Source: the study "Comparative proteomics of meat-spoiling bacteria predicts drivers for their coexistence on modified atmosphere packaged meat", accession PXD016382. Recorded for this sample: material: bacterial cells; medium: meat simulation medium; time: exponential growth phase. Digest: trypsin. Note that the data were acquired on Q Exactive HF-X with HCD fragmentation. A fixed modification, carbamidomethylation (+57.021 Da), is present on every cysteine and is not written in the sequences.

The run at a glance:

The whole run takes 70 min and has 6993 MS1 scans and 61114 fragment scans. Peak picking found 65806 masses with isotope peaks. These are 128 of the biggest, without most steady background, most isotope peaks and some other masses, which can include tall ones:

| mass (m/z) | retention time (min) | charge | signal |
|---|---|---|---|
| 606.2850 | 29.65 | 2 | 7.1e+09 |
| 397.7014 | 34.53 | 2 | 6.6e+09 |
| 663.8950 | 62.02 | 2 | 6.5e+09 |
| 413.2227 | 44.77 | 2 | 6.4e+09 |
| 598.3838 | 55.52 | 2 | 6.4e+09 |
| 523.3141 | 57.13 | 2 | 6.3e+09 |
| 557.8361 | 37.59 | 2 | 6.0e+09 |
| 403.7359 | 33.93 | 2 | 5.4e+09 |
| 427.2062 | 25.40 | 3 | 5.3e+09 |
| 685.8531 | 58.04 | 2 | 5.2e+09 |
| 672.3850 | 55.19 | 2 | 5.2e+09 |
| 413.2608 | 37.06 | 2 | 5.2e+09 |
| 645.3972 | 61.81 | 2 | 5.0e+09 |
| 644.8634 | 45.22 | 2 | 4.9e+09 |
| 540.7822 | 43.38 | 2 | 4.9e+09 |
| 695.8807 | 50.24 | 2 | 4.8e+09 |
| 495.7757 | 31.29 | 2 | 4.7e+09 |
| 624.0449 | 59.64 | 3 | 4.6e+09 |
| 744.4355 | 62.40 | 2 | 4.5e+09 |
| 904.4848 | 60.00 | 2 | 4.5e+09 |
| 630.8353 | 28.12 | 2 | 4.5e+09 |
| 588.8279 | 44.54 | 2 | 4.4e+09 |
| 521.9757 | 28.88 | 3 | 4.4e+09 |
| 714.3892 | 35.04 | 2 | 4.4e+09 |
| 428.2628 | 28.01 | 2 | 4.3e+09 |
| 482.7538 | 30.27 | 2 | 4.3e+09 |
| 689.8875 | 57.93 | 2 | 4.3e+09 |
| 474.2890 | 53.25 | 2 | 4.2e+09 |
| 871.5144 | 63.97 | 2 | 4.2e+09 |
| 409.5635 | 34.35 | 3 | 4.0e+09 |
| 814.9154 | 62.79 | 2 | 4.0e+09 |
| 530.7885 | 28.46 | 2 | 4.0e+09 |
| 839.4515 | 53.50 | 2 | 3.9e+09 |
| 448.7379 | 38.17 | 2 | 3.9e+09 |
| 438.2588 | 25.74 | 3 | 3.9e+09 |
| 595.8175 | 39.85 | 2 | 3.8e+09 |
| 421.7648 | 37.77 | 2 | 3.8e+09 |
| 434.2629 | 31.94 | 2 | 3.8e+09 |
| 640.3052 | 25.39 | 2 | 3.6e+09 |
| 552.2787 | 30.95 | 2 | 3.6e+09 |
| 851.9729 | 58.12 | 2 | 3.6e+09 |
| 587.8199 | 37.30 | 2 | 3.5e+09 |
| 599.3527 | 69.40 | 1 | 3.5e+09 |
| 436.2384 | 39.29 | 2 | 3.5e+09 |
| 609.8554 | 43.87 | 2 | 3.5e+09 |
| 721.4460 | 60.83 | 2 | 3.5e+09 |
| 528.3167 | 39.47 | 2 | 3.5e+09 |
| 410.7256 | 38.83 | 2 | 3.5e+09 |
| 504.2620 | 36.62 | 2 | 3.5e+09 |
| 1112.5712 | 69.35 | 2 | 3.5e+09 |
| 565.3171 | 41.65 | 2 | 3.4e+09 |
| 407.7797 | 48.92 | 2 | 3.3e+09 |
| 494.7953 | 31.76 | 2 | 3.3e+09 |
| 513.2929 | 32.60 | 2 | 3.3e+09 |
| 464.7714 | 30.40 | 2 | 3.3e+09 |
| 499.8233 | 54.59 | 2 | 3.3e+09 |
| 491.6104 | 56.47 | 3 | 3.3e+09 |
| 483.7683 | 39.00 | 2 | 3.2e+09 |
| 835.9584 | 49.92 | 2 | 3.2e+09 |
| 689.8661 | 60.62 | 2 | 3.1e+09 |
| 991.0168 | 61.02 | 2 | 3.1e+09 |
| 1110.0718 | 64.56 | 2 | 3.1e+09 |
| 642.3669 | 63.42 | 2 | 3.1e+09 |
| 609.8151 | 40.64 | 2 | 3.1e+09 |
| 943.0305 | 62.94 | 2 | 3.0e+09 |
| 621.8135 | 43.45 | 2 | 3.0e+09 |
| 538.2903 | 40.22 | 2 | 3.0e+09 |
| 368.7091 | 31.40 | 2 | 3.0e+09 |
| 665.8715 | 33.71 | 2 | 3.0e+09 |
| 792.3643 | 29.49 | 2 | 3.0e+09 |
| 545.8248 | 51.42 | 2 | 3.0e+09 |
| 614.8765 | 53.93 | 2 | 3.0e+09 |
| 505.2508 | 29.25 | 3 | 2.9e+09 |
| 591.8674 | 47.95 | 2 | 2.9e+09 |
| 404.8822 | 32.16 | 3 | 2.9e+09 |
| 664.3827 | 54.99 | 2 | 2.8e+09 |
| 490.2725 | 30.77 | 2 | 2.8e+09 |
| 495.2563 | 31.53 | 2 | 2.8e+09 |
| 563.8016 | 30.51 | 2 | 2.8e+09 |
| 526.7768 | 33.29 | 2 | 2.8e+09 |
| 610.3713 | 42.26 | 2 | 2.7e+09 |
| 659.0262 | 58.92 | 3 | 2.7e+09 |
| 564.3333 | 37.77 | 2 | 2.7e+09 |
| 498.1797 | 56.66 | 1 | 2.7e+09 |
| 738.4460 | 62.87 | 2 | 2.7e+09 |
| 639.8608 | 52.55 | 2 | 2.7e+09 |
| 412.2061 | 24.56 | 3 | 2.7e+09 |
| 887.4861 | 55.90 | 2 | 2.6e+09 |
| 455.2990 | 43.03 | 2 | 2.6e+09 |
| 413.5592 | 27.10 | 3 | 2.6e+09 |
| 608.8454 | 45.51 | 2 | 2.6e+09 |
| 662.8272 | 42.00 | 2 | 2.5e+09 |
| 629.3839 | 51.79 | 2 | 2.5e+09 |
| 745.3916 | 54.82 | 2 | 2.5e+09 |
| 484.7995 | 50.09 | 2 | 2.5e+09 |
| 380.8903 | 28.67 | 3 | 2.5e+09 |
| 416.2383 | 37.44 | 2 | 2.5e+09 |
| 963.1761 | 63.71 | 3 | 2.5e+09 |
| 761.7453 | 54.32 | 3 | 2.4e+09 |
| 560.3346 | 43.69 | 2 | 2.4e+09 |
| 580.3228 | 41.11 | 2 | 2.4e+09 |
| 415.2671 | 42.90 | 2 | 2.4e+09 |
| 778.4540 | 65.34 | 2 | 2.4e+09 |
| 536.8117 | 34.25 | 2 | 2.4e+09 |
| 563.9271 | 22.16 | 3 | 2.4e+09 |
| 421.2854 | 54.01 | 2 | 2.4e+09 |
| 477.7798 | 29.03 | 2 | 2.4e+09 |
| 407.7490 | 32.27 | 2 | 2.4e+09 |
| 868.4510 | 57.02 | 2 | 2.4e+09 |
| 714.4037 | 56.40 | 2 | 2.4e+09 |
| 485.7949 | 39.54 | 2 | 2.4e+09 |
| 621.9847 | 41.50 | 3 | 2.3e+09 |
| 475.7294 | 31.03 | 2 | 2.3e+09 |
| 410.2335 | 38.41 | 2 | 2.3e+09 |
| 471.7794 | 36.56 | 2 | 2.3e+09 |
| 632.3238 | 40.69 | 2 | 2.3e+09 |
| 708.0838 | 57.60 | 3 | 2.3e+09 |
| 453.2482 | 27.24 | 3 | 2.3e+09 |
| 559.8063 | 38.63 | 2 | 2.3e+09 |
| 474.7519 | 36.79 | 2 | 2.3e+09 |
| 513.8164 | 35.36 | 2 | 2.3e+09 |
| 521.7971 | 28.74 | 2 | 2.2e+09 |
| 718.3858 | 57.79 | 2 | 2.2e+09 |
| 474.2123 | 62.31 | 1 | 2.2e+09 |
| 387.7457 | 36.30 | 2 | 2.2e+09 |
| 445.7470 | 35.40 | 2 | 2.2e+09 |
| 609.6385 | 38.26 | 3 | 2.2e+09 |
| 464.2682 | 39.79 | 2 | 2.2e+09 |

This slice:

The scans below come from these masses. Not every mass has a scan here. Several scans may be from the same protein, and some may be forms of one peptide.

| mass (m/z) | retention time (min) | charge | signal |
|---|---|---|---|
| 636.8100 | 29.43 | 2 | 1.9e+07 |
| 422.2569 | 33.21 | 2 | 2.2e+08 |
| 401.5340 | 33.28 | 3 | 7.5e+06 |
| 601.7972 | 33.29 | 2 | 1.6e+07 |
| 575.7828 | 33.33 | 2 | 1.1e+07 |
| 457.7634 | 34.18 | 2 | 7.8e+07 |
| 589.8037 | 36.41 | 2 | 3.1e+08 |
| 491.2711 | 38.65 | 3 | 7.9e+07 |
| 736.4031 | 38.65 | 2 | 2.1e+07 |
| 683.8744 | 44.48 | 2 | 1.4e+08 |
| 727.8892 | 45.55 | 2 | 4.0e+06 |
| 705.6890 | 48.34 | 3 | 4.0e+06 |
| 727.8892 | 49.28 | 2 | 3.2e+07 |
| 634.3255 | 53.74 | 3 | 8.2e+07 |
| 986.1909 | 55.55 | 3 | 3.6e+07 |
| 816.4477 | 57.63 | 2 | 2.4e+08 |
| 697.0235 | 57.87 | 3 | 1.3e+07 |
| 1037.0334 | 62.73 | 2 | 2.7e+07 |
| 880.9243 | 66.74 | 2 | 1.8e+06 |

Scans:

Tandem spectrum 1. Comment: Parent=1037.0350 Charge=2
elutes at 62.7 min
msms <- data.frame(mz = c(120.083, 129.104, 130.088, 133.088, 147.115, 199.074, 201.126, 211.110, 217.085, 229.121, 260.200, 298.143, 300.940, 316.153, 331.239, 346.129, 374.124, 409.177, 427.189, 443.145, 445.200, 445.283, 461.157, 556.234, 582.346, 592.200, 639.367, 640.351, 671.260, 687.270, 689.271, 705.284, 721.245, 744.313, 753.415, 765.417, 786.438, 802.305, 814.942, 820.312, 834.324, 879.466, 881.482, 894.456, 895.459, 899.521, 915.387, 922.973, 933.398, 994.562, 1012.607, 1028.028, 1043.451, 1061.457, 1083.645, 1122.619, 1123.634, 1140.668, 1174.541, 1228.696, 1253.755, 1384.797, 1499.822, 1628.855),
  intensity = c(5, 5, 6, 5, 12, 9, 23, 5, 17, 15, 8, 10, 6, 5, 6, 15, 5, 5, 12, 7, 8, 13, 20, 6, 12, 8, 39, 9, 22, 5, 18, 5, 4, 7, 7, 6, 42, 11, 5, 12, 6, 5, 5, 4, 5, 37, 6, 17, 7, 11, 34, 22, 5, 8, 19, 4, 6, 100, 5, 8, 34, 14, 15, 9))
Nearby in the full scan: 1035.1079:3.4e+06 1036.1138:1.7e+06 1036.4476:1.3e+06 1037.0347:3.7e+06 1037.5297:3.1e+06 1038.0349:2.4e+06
Proposed peptide: EVSEEDMLGALLFGHNAIK, 50%; or EVSEEDMLGALIFGHNAIK, 50%
Source protein: a variant or close relative of Polyribonucleotide nucleotidyltransferase (pnp, A0AAW8RAW8)
Explained peaks (first sequence): 147.115 y1 | 260.200 y2 | 331.239 y3 | 445.283 y4 | 582.346 y5 | 639.367 y6 | 786.438 y7 | 899.521 y8 | 1012.607 y9 | 1083.645 y10 | 1140.668 y11 | 1253.755 y12 | 1384.797 y13 | 1499.822 y14 | 1628.855 y15 | 814.942 y15++ | 879.466 y16++ | 922.973 y17++ | 229.121 b2 | 316.153 b3 | 445.200 b4 | 689.271 b6 | 820.312 b7 | 933.398 b8 | 1061.457 b10 | 1174.541 b11 | 129.104 y1-H2O | 130.088 y1-NH3 | 1123.634 y11-NH3 | 211.110 b2-H2O | 298.143 b3-H2O | 427.189 b4-H2O | 556.234 b5-H2O | 671.260 b6-H2O | 802.305 b7-H2O | 915.387 b8-H2O | 1043.451 b10-H2O | 201.126 a2 | 1028.028 parent-H2O++ | 199.074 internal SE-H2O | 217.085 internal SE | 346.129 internal SEE | 374.124 internal EED | 461.157 internal SEED | 120.083 F immonium

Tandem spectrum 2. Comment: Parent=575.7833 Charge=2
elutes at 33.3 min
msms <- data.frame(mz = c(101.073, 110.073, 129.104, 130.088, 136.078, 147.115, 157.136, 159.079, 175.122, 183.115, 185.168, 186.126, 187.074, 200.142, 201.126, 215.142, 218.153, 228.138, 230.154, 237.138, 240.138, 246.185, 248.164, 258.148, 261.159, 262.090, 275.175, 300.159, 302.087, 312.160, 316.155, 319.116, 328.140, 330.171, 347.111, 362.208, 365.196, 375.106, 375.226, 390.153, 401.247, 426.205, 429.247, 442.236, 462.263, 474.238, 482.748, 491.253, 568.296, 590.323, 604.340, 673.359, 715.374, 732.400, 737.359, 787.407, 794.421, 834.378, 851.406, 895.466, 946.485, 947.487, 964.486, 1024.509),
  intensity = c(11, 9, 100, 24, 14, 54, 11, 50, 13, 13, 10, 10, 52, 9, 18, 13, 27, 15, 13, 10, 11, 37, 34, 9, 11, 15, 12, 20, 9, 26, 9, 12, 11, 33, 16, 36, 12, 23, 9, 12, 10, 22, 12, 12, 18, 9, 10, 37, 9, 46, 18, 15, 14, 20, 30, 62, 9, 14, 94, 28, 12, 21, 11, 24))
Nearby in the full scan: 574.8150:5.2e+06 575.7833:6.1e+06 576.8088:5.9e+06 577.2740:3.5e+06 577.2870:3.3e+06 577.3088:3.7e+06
Proposed peptide: DAINM[Oxidation]VESGAK, 99%
Source protein: Polyribonucleotide nucleotidyltransferase (pnp, A0AAW8RAW8)
Explained peaks: 147.115 y1 | 218.153 y2 | 275.175 y3 | 362.208 y4 | 491.253 y5 | 590.323 y6 | 737.359 y7 | 851.406 y8 | 426.205 y8++ | 964.486 y9 | 482.748 y9++ | 187.074 b2 | 300.159 b3 | 129.104 y1-H2O | 130.088 y1-NH3 | 200.142 y2-H2O | 201.126 y2-NH3 | 258.148 y3-NH3 | 673.359 y7-CH4SO | 787.407 y8-CH4SO | 834.378 y8-NH3 | 946.485 y9-H2O | 474.238 y9-NH3++ | 159.079 a2 | 228.138 internal IN | 262.090 internal NM[Oxidation] | 316.155 internal VES

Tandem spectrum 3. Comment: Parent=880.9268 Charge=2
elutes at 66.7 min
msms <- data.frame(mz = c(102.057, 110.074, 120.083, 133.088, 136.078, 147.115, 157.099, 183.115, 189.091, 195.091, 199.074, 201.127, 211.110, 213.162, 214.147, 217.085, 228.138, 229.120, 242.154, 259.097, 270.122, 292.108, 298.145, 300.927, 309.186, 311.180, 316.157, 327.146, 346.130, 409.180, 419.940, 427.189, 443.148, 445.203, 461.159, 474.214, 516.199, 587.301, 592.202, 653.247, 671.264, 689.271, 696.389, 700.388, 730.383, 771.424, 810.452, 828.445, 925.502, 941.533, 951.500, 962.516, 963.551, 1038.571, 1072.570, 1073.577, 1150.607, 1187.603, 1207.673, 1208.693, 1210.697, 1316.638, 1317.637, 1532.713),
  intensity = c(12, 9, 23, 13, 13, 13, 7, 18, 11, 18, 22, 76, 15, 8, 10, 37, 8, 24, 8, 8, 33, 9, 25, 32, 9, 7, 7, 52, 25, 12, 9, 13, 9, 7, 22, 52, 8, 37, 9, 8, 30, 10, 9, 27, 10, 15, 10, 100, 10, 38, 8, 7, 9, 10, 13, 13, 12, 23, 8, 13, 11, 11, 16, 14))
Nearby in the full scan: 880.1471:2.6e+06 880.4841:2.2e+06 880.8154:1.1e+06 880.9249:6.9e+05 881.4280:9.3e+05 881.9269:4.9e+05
Proposed peptide: EVSEEDMLGALLFGHN, 70%; or EVSEEDMLGALIFGHN, 30%
Source protein: Polyribonucleotide nucleotidyltransferase (pnp, A0AAW8RAW8)
Explained peaks (first sequence): 270.122 y2 | 327.146 y3 | 474.214 y4 | 587.301 y5 | 700.388 y6 | 771.424 y7 | 828.445 y8 | 941.533 y9 | 1072.570 y10 | 1187.603 y11 | 1316.638 y12 | 1532.713 y14 | 229.120 b2 | 316.157 b3 | 445.203 b4 | 689.271 b6 | 211.110 b2-H2O | 298.145 b3-H2O | 427.189 b4-H2O | 671.264 b6-H2O | 102.057 a1 | 201.127 a2 | 189.091 internal SE-CO | 195.091 internal GH | 199.074 internal SE-H2O | 217.085 internal SE | 242.154 internal LGA | 259.097 internal EE | 346.130 internal SEE | 461.159 internal SEED | 110.074 H immonium | 120.083 F immonium | 1073.577 y10 M+1 | 1317.637 y12 M+1

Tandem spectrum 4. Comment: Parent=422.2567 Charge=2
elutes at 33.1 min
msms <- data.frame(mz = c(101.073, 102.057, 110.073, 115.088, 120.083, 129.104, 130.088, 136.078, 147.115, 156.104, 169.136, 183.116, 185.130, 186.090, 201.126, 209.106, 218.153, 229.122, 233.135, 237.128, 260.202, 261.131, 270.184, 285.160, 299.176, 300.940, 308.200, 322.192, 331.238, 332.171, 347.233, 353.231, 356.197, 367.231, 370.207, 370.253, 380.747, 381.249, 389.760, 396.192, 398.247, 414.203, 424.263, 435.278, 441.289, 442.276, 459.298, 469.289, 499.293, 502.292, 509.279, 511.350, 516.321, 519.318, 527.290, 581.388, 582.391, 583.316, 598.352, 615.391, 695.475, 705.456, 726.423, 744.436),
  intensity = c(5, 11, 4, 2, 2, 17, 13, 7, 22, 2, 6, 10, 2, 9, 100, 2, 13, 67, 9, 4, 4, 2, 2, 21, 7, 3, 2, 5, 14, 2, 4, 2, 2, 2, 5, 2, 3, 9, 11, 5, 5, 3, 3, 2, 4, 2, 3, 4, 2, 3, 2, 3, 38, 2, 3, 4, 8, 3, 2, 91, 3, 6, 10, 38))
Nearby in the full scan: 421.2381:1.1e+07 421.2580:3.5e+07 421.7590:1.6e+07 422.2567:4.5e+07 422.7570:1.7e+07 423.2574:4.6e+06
Proposed peptide: VEVGQLAK, 99%
Source protein: Polyribonucleotide nucleotidyltransferase (pnp, A0AAW8RAW8)
Explained peaks: 147.115 y1 | 218.153 y2 | 331.238 y3 | 459.298 y4 | 516.321 y5 | 615.391 y6 | 308.200 y6++ | 744.436 y7 | 229.122 b2 | 129.104 y1-H2O | 130.088 y1-NH3 | 441.289 y4-H2O | 442.276 y4-NH3 | 499.293 y5-NH3 | 726.423 y7-H2O | 201.126 a2 | 185.130 internal LA | 186.090 internal GQ | 285.160 internal VGQ | 299.176 internal GQL | 398.247 internal VGQL | 414.203 internal EVGQ | 101.073 Q immonium | 102.057 E immonium

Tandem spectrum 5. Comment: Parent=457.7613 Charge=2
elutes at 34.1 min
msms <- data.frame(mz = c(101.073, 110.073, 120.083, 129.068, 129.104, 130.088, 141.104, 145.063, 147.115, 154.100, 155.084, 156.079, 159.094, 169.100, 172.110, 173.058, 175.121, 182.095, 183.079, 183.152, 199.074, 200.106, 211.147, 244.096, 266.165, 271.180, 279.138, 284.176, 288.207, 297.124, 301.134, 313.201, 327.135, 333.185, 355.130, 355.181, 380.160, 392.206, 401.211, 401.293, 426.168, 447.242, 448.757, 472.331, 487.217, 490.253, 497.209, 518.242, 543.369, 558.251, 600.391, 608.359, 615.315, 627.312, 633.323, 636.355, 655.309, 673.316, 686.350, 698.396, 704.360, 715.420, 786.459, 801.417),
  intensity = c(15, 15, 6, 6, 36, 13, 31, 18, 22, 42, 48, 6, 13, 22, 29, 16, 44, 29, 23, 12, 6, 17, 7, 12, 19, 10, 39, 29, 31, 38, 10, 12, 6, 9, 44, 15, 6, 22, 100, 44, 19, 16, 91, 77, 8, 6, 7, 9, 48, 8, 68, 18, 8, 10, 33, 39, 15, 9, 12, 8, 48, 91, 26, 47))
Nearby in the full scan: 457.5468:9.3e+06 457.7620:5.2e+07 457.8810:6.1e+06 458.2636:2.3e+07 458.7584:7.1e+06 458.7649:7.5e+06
Proposed peptide: QAN[Deamidated]GAALIR, 99%
Source protein: Polyribonucleotide nucleotidyltransferase (pnp, A0AAW8RAW8)
Explained peaks: 175.121 y1 | 288.207 y2 | 401.293 y3 | 472.331 y4 | 543.369 y5 | 600.391 y6 | 715.420 y7 | 786.459 y8 | 200.106 b2 | 271.180 y2-NH3 | 698.396 y7-NH3 | 182.095 b2-H2O | 183.079 b2-NH3 | 297.124 b3-H2O | 355.130 b4-NH3 | 426.168 b5-NH3 | 497.209 b6-NH3 | 101.073 a1 | 172.110 a2 | 448.757 parent-H2O++ | 129.068 internal GA | 145.063 internal N[Deamidated]G-CO | 173.058 internal N[Deamidated]G | 244.096 internal AN[Deamidated]G

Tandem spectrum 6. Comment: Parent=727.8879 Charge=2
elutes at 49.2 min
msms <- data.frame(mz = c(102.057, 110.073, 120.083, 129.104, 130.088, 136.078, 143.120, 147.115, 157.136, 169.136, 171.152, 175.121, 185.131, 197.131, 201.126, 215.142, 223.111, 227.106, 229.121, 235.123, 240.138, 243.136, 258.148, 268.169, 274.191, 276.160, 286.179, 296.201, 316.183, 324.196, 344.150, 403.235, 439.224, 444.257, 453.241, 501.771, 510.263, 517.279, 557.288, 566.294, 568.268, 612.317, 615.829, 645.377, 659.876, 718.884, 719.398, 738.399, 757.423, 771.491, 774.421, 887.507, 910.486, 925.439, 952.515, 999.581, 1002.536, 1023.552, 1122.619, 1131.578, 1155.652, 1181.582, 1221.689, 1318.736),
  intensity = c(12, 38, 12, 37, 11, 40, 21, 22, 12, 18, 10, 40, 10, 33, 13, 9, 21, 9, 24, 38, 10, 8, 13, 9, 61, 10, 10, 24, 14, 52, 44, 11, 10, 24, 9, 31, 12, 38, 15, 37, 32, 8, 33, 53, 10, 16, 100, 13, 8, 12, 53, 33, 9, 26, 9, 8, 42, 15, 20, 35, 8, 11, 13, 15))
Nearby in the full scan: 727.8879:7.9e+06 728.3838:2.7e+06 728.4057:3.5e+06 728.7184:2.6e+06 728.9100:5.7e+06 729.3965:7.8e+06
Proposed peptide: [Gln->pyro-Glu]-QIVEDLEKNEVR, 99%
Source protein: Polyribonucleotide nucleotidyltransferase (pnp, A0AAW8RAW8)
Explained peaks: 175.121 y1 | 274.191 y2 | 403.235 y3 | 517.279 y4 | 645.377 y5 | 774.421 y6 | 887.507 y7 | 444.257 y7++ | 1002.536 y8 | 501.771 y8++ | 1131.578 y9 | 566.294 y9++ | 615.829 y10++ | 324.196 b3 | 453.241 b4 | 568.268 b5 | 1181.582 b10 | 557.288 y9-H2O++ | 197.131 a2 | 296.201 a3 | 718.884 parent-H2O++ | 201.126 internal VE-CO | 215.142 internal LE-CO | 229.121 internal VE | 240.138 internal EK-H2O | 243.136 internal LE | 258.148 internal EK | 344.150 internal VED | 102.057 E immonium

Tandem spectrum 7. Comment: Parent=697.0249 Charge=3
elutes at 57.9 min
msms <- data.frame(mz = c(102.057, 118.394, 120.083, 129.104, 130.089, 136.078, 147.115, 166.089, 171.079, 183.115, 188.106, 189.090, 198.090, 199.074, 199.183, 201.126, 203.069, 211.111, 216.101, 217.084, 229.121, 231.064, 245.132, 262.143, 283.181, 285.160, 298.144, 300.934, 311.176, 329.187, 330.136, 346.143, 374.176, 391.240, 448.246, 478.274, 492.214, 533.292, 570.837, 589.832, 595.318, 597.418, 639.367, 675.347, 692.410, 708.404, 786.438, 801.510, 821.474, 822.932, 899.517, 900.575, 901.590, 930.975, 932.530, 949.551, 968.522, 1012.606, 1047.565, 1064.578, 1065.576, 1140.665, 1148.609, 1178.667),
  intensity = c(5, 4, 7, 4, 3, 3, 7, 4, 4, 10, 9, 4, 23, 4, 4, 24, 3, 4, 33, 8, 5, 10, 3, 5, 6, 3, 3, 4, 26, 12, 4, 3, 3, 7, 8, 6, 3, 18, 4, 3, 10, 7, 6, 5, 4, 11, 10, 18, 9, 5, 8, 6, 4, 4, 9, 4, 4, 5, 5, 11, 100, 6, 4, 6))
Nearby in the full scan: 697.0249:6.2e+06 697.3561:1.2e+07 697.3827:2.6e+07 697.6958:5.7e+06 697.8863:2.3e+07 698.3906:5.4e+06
Proposed peptide: EVSEEDM[Oxidation]LGALLFGHNAIK, 45%; or EVSEEDM[Oxidation]LGALIFGHNAIK, 45%
Source protein: a variant or close relative of Polyribonucleotide nucleotidyltransferase (pnp, A0AAW8RAW8)
Explained peaks (first sequence): 147.115 y1 | 639.367 y6 | 786.438 y7 | 899.517 y8 | 1012.606 y9 | 1140.665 y11 | 570.837 y11++ | 822.932 y15++ | 930.975 y17++ | 229.121 b2 | 129.104 y1-H2O | 130.089 y1-NH3 | 211.111 b2-H2O | 298.144 b3-H2O | 102.057 a1 | 201.126 a2 | 120.083 F immonium

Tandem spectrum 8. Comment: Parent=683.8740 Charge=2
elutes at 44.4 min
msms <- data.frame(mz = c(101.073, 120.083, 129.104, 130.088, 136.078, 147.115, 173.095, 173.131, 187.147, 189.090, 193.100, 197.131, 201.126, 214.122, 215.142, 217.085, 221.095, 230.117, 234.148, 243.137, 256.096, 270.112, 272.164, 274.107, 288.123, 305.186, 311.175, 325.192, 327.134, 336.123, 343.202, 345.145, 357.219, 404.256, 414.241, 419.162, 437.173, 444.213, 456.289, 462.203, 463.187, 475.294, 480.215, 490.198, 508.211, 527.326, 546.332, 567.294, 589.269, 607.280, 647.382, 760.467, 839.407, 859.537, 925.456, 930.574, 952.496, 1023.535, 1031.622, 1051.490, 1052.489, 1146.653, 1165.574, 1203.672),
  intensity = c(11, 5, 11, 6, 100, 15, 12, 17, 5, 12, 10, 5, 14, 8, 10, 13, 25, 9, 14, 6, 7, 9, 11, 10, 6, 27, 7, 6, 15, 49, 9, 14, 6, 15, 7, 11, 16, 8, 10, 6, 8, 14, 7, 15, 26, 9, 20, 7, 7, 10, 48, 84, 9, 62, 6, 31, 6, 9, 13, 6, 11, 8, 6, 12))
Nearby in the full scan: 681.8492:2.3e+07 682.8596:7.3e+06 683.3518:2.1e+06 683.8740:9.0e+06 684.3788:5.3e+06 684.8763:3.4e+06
Proposed peptide: YGDTAVLTAAVASK, 99%
Source protein: Polyribonucleotide nucleotidyltransferase (pnp, A0AAW8RAW8)
Explained peaks: 147.115 y1 | 234.148 y2 | 305.186 y3 | 404.256 y4 | 475.294 y5 | 546.332 y6 | 647.382 y7 | 760.467 y8 | 859.537 y9 | 930.574 y10 | 1031.622 y11 | 1146.653 y12 | 1203.672 y13 | 221.095 b2 | 336.123 b3 | 437.173 b4 | 508.211 b5 | 607.280 b6 | 129.104 y1-H2O | 130.088 y1-NH3 | 419.162 b4-H2O | 490.198 b5-H2O | 589.269 b6-H2O | 193.100 a2 | 480.215 a5 | 173.095 internal TA | 187.147 internal LT-CO | 189.090 internal DT-CO | 197.131 internal LT-H2O | 215.142 internal LT | 217.085 internal DT | 256.096 internal GDT-H2O | 270.112 internal DTA-H2O | 272.164 internal TAV | 274.107 internal GDT | 288.123 internal DTA | 343.202 internal TAAV | 345.145 internal GDTA | 357.219 internal LTAA | 136.078 Y immonium

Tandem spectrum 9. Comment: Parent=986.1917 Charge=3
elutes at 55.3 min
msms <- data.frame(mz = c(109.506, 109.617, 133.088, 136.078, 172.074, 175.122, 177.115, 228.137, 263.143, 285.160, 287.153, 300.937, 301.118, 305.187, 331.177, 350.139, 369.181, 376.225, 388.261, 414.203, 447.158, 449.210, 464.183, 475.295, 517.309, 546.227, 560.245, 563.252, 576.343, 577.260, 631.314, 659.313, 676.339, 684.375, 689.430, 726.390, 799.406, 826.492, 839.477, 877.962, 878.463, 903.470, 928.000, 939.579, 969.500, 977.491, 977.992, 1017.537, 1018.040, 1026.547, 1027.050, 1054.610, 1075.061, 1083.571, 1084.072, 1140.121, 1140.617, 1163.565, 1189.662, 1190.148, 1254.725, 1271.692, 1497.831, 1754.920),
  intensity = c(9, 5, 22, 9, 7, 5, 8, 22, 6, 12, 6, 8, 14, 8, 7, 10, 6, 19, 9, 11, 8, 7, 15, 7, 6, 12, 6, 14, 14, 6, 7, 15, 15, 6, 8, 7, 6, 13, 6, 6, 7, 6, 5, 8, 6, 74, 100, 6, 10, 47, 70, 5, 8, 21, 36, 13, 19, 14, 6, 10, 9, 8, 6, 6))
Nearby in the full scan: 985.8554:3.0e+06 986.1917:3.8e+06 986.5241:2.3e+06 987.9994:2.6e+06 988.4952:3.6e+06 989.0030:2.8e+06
Proposed peptide: INGEYVINPTVEQNELSDIHLTVAGTK selected as M+2, 98%
Source protein: Polyribonucleotide nucleotidyltransferase (pnp, A0AAW8RAW8)
Explained peaks: 305.187 y3 | 376.225 y4 | 475.295 y5 | 576.343 y6 | 689.430 y7 | 826.492 y8 | 939.579 y9 | 1054.610 y10 | 1254.725 y12 | 1754.920 y16 | 877.962 y16++ | 1026.547 y19++ | 1083.571 y20++ | 1140.121 y21++ | 228.137 b2 | 285.160 b3 | 414.203 b4 | 676.339 b6 | 903.470 b8 | 969.500 y18-NH3++ | 1017.537 y19-H2O++ | 1018.040 y19-NH3++ | 1075.061 y20-NH3++ | 560.245 b5-NH3 | 659.313 b6-NH3 | 172.074 internal NG | 263.143 internal YV | 301.118 internal NGE | 350.139 internal GEY | 449.210 internal GEYV | 464.183 internal NGEY | 136.078 Y immonium | 878.463 y16++ M+1 | 1027.050 y19++ M+1 | 1084.072 y20++ M+1 | 1140.617 y21++ M+1

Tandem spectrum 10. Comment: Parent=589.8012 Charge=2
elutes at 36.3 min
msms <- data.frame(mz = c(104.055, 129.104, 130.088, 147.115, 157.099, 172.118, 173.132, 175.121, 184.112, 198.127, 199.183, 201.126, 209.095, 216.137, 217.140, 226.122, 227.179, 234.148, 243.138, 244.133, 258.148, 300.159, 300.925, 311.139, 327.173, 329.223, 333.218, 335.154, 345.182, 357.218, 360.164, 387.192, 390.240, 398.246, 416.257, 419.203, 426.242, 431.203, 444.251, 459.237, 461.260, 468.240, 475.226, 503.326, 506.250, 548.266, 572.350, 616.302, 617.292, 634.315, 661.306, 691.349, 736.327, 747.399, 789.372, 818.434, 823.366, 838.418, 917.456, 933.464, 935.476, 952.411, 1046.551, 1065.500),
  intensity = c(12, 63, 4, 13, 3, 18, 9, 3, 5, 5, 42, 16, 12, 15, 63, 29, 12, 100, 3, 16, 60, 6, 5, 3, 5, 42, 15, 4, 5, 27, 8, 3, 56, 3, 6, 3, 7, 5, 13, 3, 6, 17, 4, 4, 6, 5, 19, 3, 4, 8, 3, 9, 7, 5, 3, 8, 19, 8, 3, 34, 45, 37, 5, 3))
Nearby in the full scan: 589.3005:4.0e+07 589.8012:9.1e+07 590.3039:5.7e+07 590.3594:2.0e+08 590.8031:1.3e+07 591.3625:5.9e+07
Proposed peptide: MIDAIQTEEK selected as M+1, 99%
Source protein: Polyribonucleotide nucleotidyltransferase (pnp, A0AAW8RAW8)
Explained peaks: 147.115 y1 | 506.250 y4 | 634.315 y5 | 747.399 y6 | 818.434 y7 | 933.464 y8 | 1046.551 y9 | 360.164 b3 | 431.203 b4 | 129.104 y1-H2O | 130.088 y1-NH3 | 258.148 y2-H2O | 387.192 y3-H2O | 616.302 y5-H2O | 617.292 y5-NH3 | 217.140 a2 | 300.159 internal IDA | 104.055 M immonium

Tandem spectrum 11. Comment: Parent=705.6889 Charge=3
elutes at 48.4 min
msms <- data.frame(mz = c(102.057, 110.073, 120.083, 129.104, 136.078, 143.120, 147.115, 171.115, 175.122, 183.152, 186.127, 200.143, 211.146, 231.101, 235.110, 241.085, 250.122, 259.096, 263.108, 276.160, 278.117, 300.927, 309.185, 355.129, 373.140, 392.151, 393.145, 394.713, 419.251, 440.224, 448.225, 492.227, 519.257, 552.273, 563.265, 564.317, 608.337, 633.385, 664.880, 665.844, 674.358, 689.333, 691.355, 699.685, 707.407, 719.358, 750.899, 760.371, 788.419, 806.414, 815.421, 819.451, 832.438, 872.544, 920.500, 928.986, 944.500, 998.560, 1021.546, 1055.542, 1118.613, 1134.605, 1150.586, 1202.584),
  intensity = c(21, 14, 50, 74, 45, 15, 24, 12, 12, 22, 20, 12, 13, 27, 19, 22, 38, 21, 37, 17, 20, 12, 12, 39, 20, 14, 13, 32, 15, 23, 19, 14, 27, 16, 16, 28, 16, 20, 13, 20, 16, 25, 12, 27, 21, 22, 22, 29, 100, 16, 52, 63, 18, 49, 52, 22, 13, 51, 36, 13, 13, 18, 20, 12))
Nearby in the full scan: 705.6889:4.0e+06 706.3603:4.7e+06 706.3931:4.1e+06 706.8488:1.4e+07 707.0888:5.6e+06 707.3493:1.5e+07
Proposed peptide: EENIEAVKEEAIAHFEEK, 99%
Source protein: Polyribonucleotide nucleotidyltransferase (pnp, A0AAW8RAW8)
Explained peaks: 147.115 y1 | 276.160 y2 | 552.273 y4 | 689.333 y5 | 760.371 y6 | 944.500 y8 | 1202.584 y10 | 665.844 y11++ | 750.899 y13++ | 815.421 y14++ | 928.986 y16++ | 259.096 b2 | 373.140 b3 | 129.104 y1-H2O | 806.414 y14-H2O++ | 241.085 b2-H2O | 355.129 b3-H2O | 102.057 a1 | 231.101 a2 | 699.685 parent-H2O+++ | 110.073 H immonium | 120.083 F immonium

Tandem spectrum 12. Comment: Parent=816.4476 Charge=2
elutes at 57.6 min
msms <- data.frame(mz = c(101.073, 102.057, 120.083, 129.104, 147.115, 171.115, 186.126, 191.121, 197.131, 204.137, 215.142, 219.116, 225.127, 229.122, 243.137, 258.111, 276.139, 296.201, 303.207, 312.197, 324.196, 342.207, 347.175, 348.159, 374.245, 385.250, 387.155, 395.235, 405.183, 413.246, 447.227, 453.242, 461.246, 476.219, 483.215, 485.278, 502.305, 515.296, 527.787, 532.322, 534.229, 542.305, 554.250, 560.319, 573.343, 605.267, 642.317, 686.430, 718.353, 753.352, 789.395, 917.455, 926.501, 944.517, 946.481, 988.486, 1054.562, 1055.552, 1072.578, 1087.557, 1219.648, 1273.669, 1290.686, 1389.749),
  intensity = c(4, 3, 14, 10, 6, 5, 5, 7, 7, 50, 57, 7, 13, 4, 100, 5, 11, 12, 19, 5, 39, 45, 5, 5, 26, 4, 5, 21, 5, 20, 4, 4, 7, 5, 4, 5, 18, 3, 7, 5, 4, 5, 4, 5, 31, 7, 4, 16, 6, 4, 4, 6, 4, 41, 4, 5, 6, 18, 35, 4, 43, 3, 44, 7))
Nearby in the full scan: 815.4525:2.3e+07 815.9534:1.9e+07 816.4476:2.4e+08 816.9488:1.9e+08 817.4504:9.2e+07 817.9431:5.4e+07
Proposed peptide: ELVAFQEEIAQAVGK, 99%
Source protein: Polyribonucleotide nucleotidyltransferase (pnp, A0AAW8RAW8)
Explained peaks: 147.115 y1 | 204.137 y2 | 303.207 y3 | 374.245 y4 | 502.305 y5 | 573.343 y6 | 686.430 y7 | 944.517 y9 | 1072.578 y10 | 1219.648 y11 | 1290.686 y12 | 1389.749 y13 | 243.137 b2 | 342.207 b3 | 413.246 b4 | 560.319 b5 | 129.104 y1-H2O | 186.126 y2-H2O | 485.278 y5-NH3 | 926.501 y9-H2O | 1054.562 y10-H2O | 1055.552 y10-NH3 | 527.787 y10-H2O++ | 1273.669 y12-NH3 | 225.127 b2-H2O | 324.196 b3-H2O | 395.235 b4-H2O | 542.305 b5-H2O | 102.057 a1 | 215.142 a2 | 385.250 a4 | 532.322 a5 | 171.115 internal VA | 191.121 internal AF-CO | 219.116 internal AF | 258.111 internal QE | 276.139 internal FQ | 347.175 internal AFQ | 387.155 internal QEE | 405.183 internal FQE | 476.219 internal AFQE | 534.229 internal FQEE | 101.073 Q immonium | 120.083 F immonium

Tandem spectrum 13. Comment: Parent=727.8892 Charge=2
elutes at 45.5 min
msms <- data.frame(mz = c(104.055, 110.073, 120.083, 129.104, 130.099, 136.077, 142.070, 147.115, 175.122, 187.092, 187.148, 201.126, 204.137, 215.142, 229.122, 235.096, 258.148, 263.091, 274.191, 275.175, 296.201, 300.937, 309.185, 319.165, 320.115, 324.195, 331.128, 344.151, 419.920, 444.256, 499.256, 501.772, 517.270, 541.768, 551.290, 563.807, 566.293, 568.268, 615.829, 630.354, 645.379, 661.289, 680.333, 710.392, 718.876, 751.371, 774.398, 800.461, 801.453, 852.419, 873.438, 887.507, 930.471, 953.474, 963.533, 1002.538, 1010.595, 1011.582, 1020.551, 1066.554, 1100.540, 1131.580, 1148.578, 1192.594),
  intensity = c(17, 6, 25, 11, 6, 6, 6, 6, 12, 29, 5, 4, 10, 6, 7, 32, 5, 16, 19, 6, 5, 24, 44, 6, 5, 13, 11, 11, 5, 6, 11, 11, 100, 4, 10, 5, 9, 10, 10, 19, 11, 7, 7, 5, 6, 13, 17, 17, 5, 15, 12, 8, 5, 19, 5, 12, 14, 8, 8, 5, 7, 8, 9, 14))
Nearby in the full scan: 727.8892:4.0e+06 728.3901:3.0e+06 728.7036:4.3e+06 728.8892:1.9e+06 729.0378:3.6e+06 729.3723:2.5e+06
The same precursor as scan 6, but 4 min earlier. The peaks in common include that scan's y5, y7, y7++, y8, y8++, y9, y9++ and y10++.
Proposed peptide: [Gln->pyro-Glu]-QIVEDLEKNEVR, 99%
Source protein: Polyribonucleotide nucleotidyltransferase (pnp, A0AAW8RAW8)
Explained peaks: 175.122 y1 | 274.191 y2 | 645.379 y5 | 887.507 y7 | 444.256 y7++ | 1002.538 y8 | 501.772 y8++ | 1131.580 y9 | 566.293 y9++ | 615.829 y10++ | 324.195 b3 | 568.268 b5 | 296.201 a3 | 718.876 parent-H2O++ | 344.151 internal VED
Likely interfering peptide: MMGDGYAVIPTDGK (2+, m/z 727.85): 147.115 y1 | 204.137 y2 | 263.091 b2 | 319.165 y3 | 320.115 b3 | 517.270 y5 | 630.354 y6 | 800.461 y8 | 963.533 y9 | 1020.551 y10 | 1192.594 y12

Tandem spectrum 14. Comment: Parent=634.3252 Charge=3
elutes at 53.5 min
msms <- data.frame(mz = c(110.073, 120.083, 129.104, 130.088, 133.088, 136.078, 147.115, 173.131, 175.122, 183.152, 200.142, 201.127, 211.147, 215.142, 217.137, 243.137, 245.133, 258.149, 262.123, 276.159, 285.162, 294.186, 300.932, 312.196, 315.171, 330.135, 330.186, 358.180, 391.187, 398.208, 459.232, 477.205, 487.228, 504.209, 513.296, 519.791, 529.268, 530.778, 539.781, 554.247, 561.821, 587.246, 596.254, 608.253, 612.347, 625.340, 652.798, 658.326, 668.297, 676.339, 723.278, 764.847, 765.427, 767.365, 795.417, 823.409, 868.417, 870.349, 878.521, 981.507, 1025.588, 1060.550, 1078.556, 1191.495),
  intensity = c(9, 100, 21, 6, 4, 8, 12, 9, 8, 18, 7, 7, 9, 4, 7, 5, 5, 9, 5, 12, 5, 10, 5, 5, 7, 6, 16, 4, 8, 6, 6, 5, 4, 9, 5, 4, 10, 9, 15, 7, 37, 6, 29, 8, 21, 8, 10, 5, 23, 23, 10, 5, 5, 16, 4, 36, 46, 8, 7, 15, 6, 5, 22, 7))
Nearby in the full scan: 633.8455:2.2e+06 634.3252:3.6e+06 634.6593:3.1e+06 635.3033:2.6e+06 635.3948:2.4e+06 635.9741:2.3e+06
Proposed peptide: AKDVDFFPLTVNYDEK, 99%
Source protein: Polyribonucleotide nucleotidyltransferase (pnp, A0AAW8RAW8)
Explained peaks: 147.115 y1 | 276.159 y2 | 391.187 y3 | 668.297 y5 | 767.365 y6 | 868.417 y7 | 981.507 y8 | 1078.556 y9 | 539.781 y9++ | 200.142 b2 | 315.171 b3 | 529.268 b5 | 676.339 b6 | 823.409 b7 | 129.104 y1-H2O | 130.088 y1-NH3 | 258.149 y2-H2O | 1060.550 y9-H2O | 530.778 y9-H2O++ | 658.326 b6-H2O | 795.417 a7 | 173.131 internal TV-CO | 183.152 internal PL-CO | 201.127 internal TV | 211.147 internal PL | 215.142 internal LT | 217.137 internal FP-CO | 245.133 internal FP | 294.186 internal PLT-H2O | 312.196 internal PLT | 330.135 internal DVD | 477.205 internal DVDF | 120.083 F immonium | 136.078 Y immonium

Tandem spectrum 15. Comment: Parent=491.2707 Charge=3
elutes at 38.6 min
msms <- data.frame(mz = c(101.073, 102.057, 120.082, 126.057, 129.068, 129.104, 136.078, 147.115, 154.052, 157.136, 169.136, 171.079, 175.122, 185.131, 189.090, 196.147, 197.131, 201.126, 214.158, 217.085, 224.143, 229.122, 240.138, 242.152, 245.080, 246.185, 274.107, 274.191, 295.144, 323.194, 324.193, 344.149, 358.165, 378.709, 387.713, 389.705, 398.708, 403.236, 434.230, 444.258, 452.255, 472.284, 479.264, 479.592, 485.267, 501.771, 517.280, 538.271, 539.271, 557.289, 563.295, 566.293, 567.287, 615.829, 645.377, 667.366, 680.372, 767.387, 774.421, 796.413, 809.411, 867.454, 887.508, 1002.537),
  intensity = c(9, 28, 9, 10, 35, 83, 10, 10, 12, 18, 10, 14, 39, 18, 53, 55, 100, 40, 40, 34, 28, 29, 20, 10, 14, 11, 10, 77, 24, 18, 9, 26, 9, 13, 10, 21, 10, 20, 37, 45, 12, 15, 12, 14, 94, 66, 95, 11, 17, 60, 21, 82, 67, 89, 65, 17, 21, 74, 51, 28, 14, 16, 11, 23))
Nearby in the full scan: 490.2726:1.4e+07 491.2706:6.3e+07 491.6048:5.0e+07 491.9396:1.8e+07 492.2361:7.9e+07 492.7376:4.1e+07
Against scan 13, the neutral mass is about 17.03 Da heavier. Recurring here: that scan's y2, y5, y7, y7++, y8, y8++, y9++ and y10++.
Proposed peptide: QIVEDLEKNEVR, 99%
Source protein: Polyribonucleotide nucleotidyltransferase (pnp, A0AAW8RAW8)
Explained peaks: 175.122 y1 | 274.191 y2 | 403.236 y3 | 517.280 y4 | 645.377 y5 | 323.194 y5++ | 774.421 y6 | 387.713 y6++ | 887.508 y7 | 444.258 y7++ | 1002.537 y8 | 501.771 y8++ | 566.293 y9++ | 615.829 y10++ | 242.152 b2 | 378.709 y6-H2O++ | 557.289 y9-H2O++ | 224.143 b2-H2O | 324.193 b3-NH3 | 452.255 b4-H2O | 567.287 b5-H2O | 680.372 b6-H2O | 809.411 b7-H2O | 101.073 a1 | 214.158 a2 | 485.267 parent-H2O+++ | 201.126 internal VE-CO | 217.085 internal ED-CO | 229.122 internal VE | 245.080 internal ED | 344.149 internal VED | 358.165 internal EDL | 102.057 E immonium

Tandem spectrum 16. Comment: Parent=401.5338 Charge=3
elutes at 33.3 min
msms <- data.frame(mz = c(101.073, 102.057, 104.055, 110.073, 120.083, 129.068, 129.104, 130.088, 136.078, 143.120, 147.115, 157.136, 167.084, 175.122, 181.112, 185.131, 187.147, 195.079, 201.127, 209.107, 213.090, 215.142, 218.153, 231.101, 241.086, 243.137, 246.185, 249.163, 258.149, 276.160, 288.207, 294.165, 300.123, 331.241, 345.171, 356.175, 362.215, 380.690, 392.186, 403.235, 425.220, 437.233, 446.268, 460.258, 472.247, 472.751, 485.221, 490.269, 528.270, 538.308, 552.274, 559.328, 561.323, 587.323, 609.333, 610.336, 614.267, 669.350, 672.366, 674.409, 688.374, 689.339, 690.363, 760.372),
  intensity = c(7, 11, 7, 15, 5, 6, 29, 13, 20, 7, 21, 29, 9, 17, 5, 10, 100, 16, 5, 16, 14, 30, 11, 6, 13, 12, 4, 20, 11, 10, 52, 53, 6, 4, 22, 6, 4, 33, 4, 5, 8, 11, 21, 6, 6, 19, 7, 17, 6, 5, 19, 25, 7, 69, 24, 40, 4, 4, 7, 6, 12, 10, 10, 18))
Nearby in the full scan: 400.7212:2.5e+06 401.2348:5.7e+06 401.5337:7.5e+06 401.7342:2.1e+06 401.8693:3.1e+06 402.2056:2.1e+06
Against scan 11, the neutral mass is about 912.47 Da lighter. Shared peaks include scan 11's y1, y2, y4, y5 and y6. Moved by the same mass, divided by the ion's charge: scan 11's y16++ to 472.751 (y8++ here).
Proposed peptide: EEAIAHFEEK, 99%
Source protein: Polyribonucleotide nucleotidyltransferase (pnp, A0AAW8RAW8)
Explained peaks: 147.115 y1 | 276.160 y2 | 552.274 y4 | 689.339 y5 | 345.171 y5++ | 760.372 y6 | 380.690 y6++ | 437.233 y7++ | 472.751 y8++ | 129.104 y1-H2O | 130.088 y1-NH3 | 258.149 y2-H2O | 528.270 y9-H2O++ | 241.086 b2-H2O | 102.057 a1 | 231.101 a2 | 356.175 internal AHF | 485.221 internal AHFE | 110.073 H immonium | 120.083 F immonium

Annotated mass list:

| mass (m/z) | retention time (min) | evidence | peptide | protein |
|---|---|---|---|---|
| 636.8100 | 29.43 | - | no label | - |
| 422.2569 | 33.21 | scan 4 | VEVGQLAK | pnp |
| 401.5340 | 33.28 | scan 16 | EEAIAHFEEK | pnp |
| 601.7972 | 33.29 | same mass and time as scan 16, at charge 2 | EEAIAHFEEK | pnp |
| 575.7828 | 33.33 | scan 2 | DAINM[Oxidation]VESGAK | pnp |
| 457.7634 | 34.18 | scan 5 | QAN[Deamidated]GAALIR | pnp |
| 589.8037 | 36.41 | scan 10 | MIDAIQTEEK selected as M+1 | pnp |
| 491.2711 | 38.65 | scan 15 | QIVEDLEKNEVR | pnp |
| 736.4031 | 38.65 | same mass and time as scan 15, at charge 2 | QIVEDLEKNEVR | pnp |
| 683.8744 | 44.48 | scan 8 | YGDTAVLTAAVASK | pnp |
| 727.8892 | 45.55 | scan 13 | [Gln->pyro-Glu]-QIVEDLEKNEVR | pnp |
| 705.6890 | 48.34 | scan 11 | EENIEAVKEEAIAHFEEK | pnp |
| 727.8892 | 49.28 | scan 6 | [Gln->pyro-Glu]-QIVEDLEKNEVR | pnp |
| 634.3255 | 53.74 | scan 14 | AKDVDFFPLTVNYDEK | pnp |
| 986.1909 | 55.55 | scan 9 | INGEYVINPTVEQNELSDIHLTVAGTK selected as M+2 | pnp |
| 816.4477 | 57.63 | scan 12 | ELVAFQEEIAQAVGK | pnp |
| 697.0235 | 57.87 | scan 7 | EVSEEDM[Oxidation]LGALLFGHNAIK (I or L uncertain) | a variant or close relative of pnp |
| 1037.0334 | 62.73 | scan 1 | EVSEEDMLGALLFGHNAIK (I or L uncertain) | a variant or close relative of pnp |
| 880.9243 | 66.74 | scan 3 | EVSEEDMLGALLFGHN (I or L uncertain) | pnp |

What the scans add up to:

- Scans 1, 2, 3, 4, 5, 6, 7, 8, 9, 10, 11, 12, 13, 14, 15 and 16: 13 peptides of Polyribonucleotide nucleotidyltransferase (pnp, A0AAW8RAW8) or of its close relatives.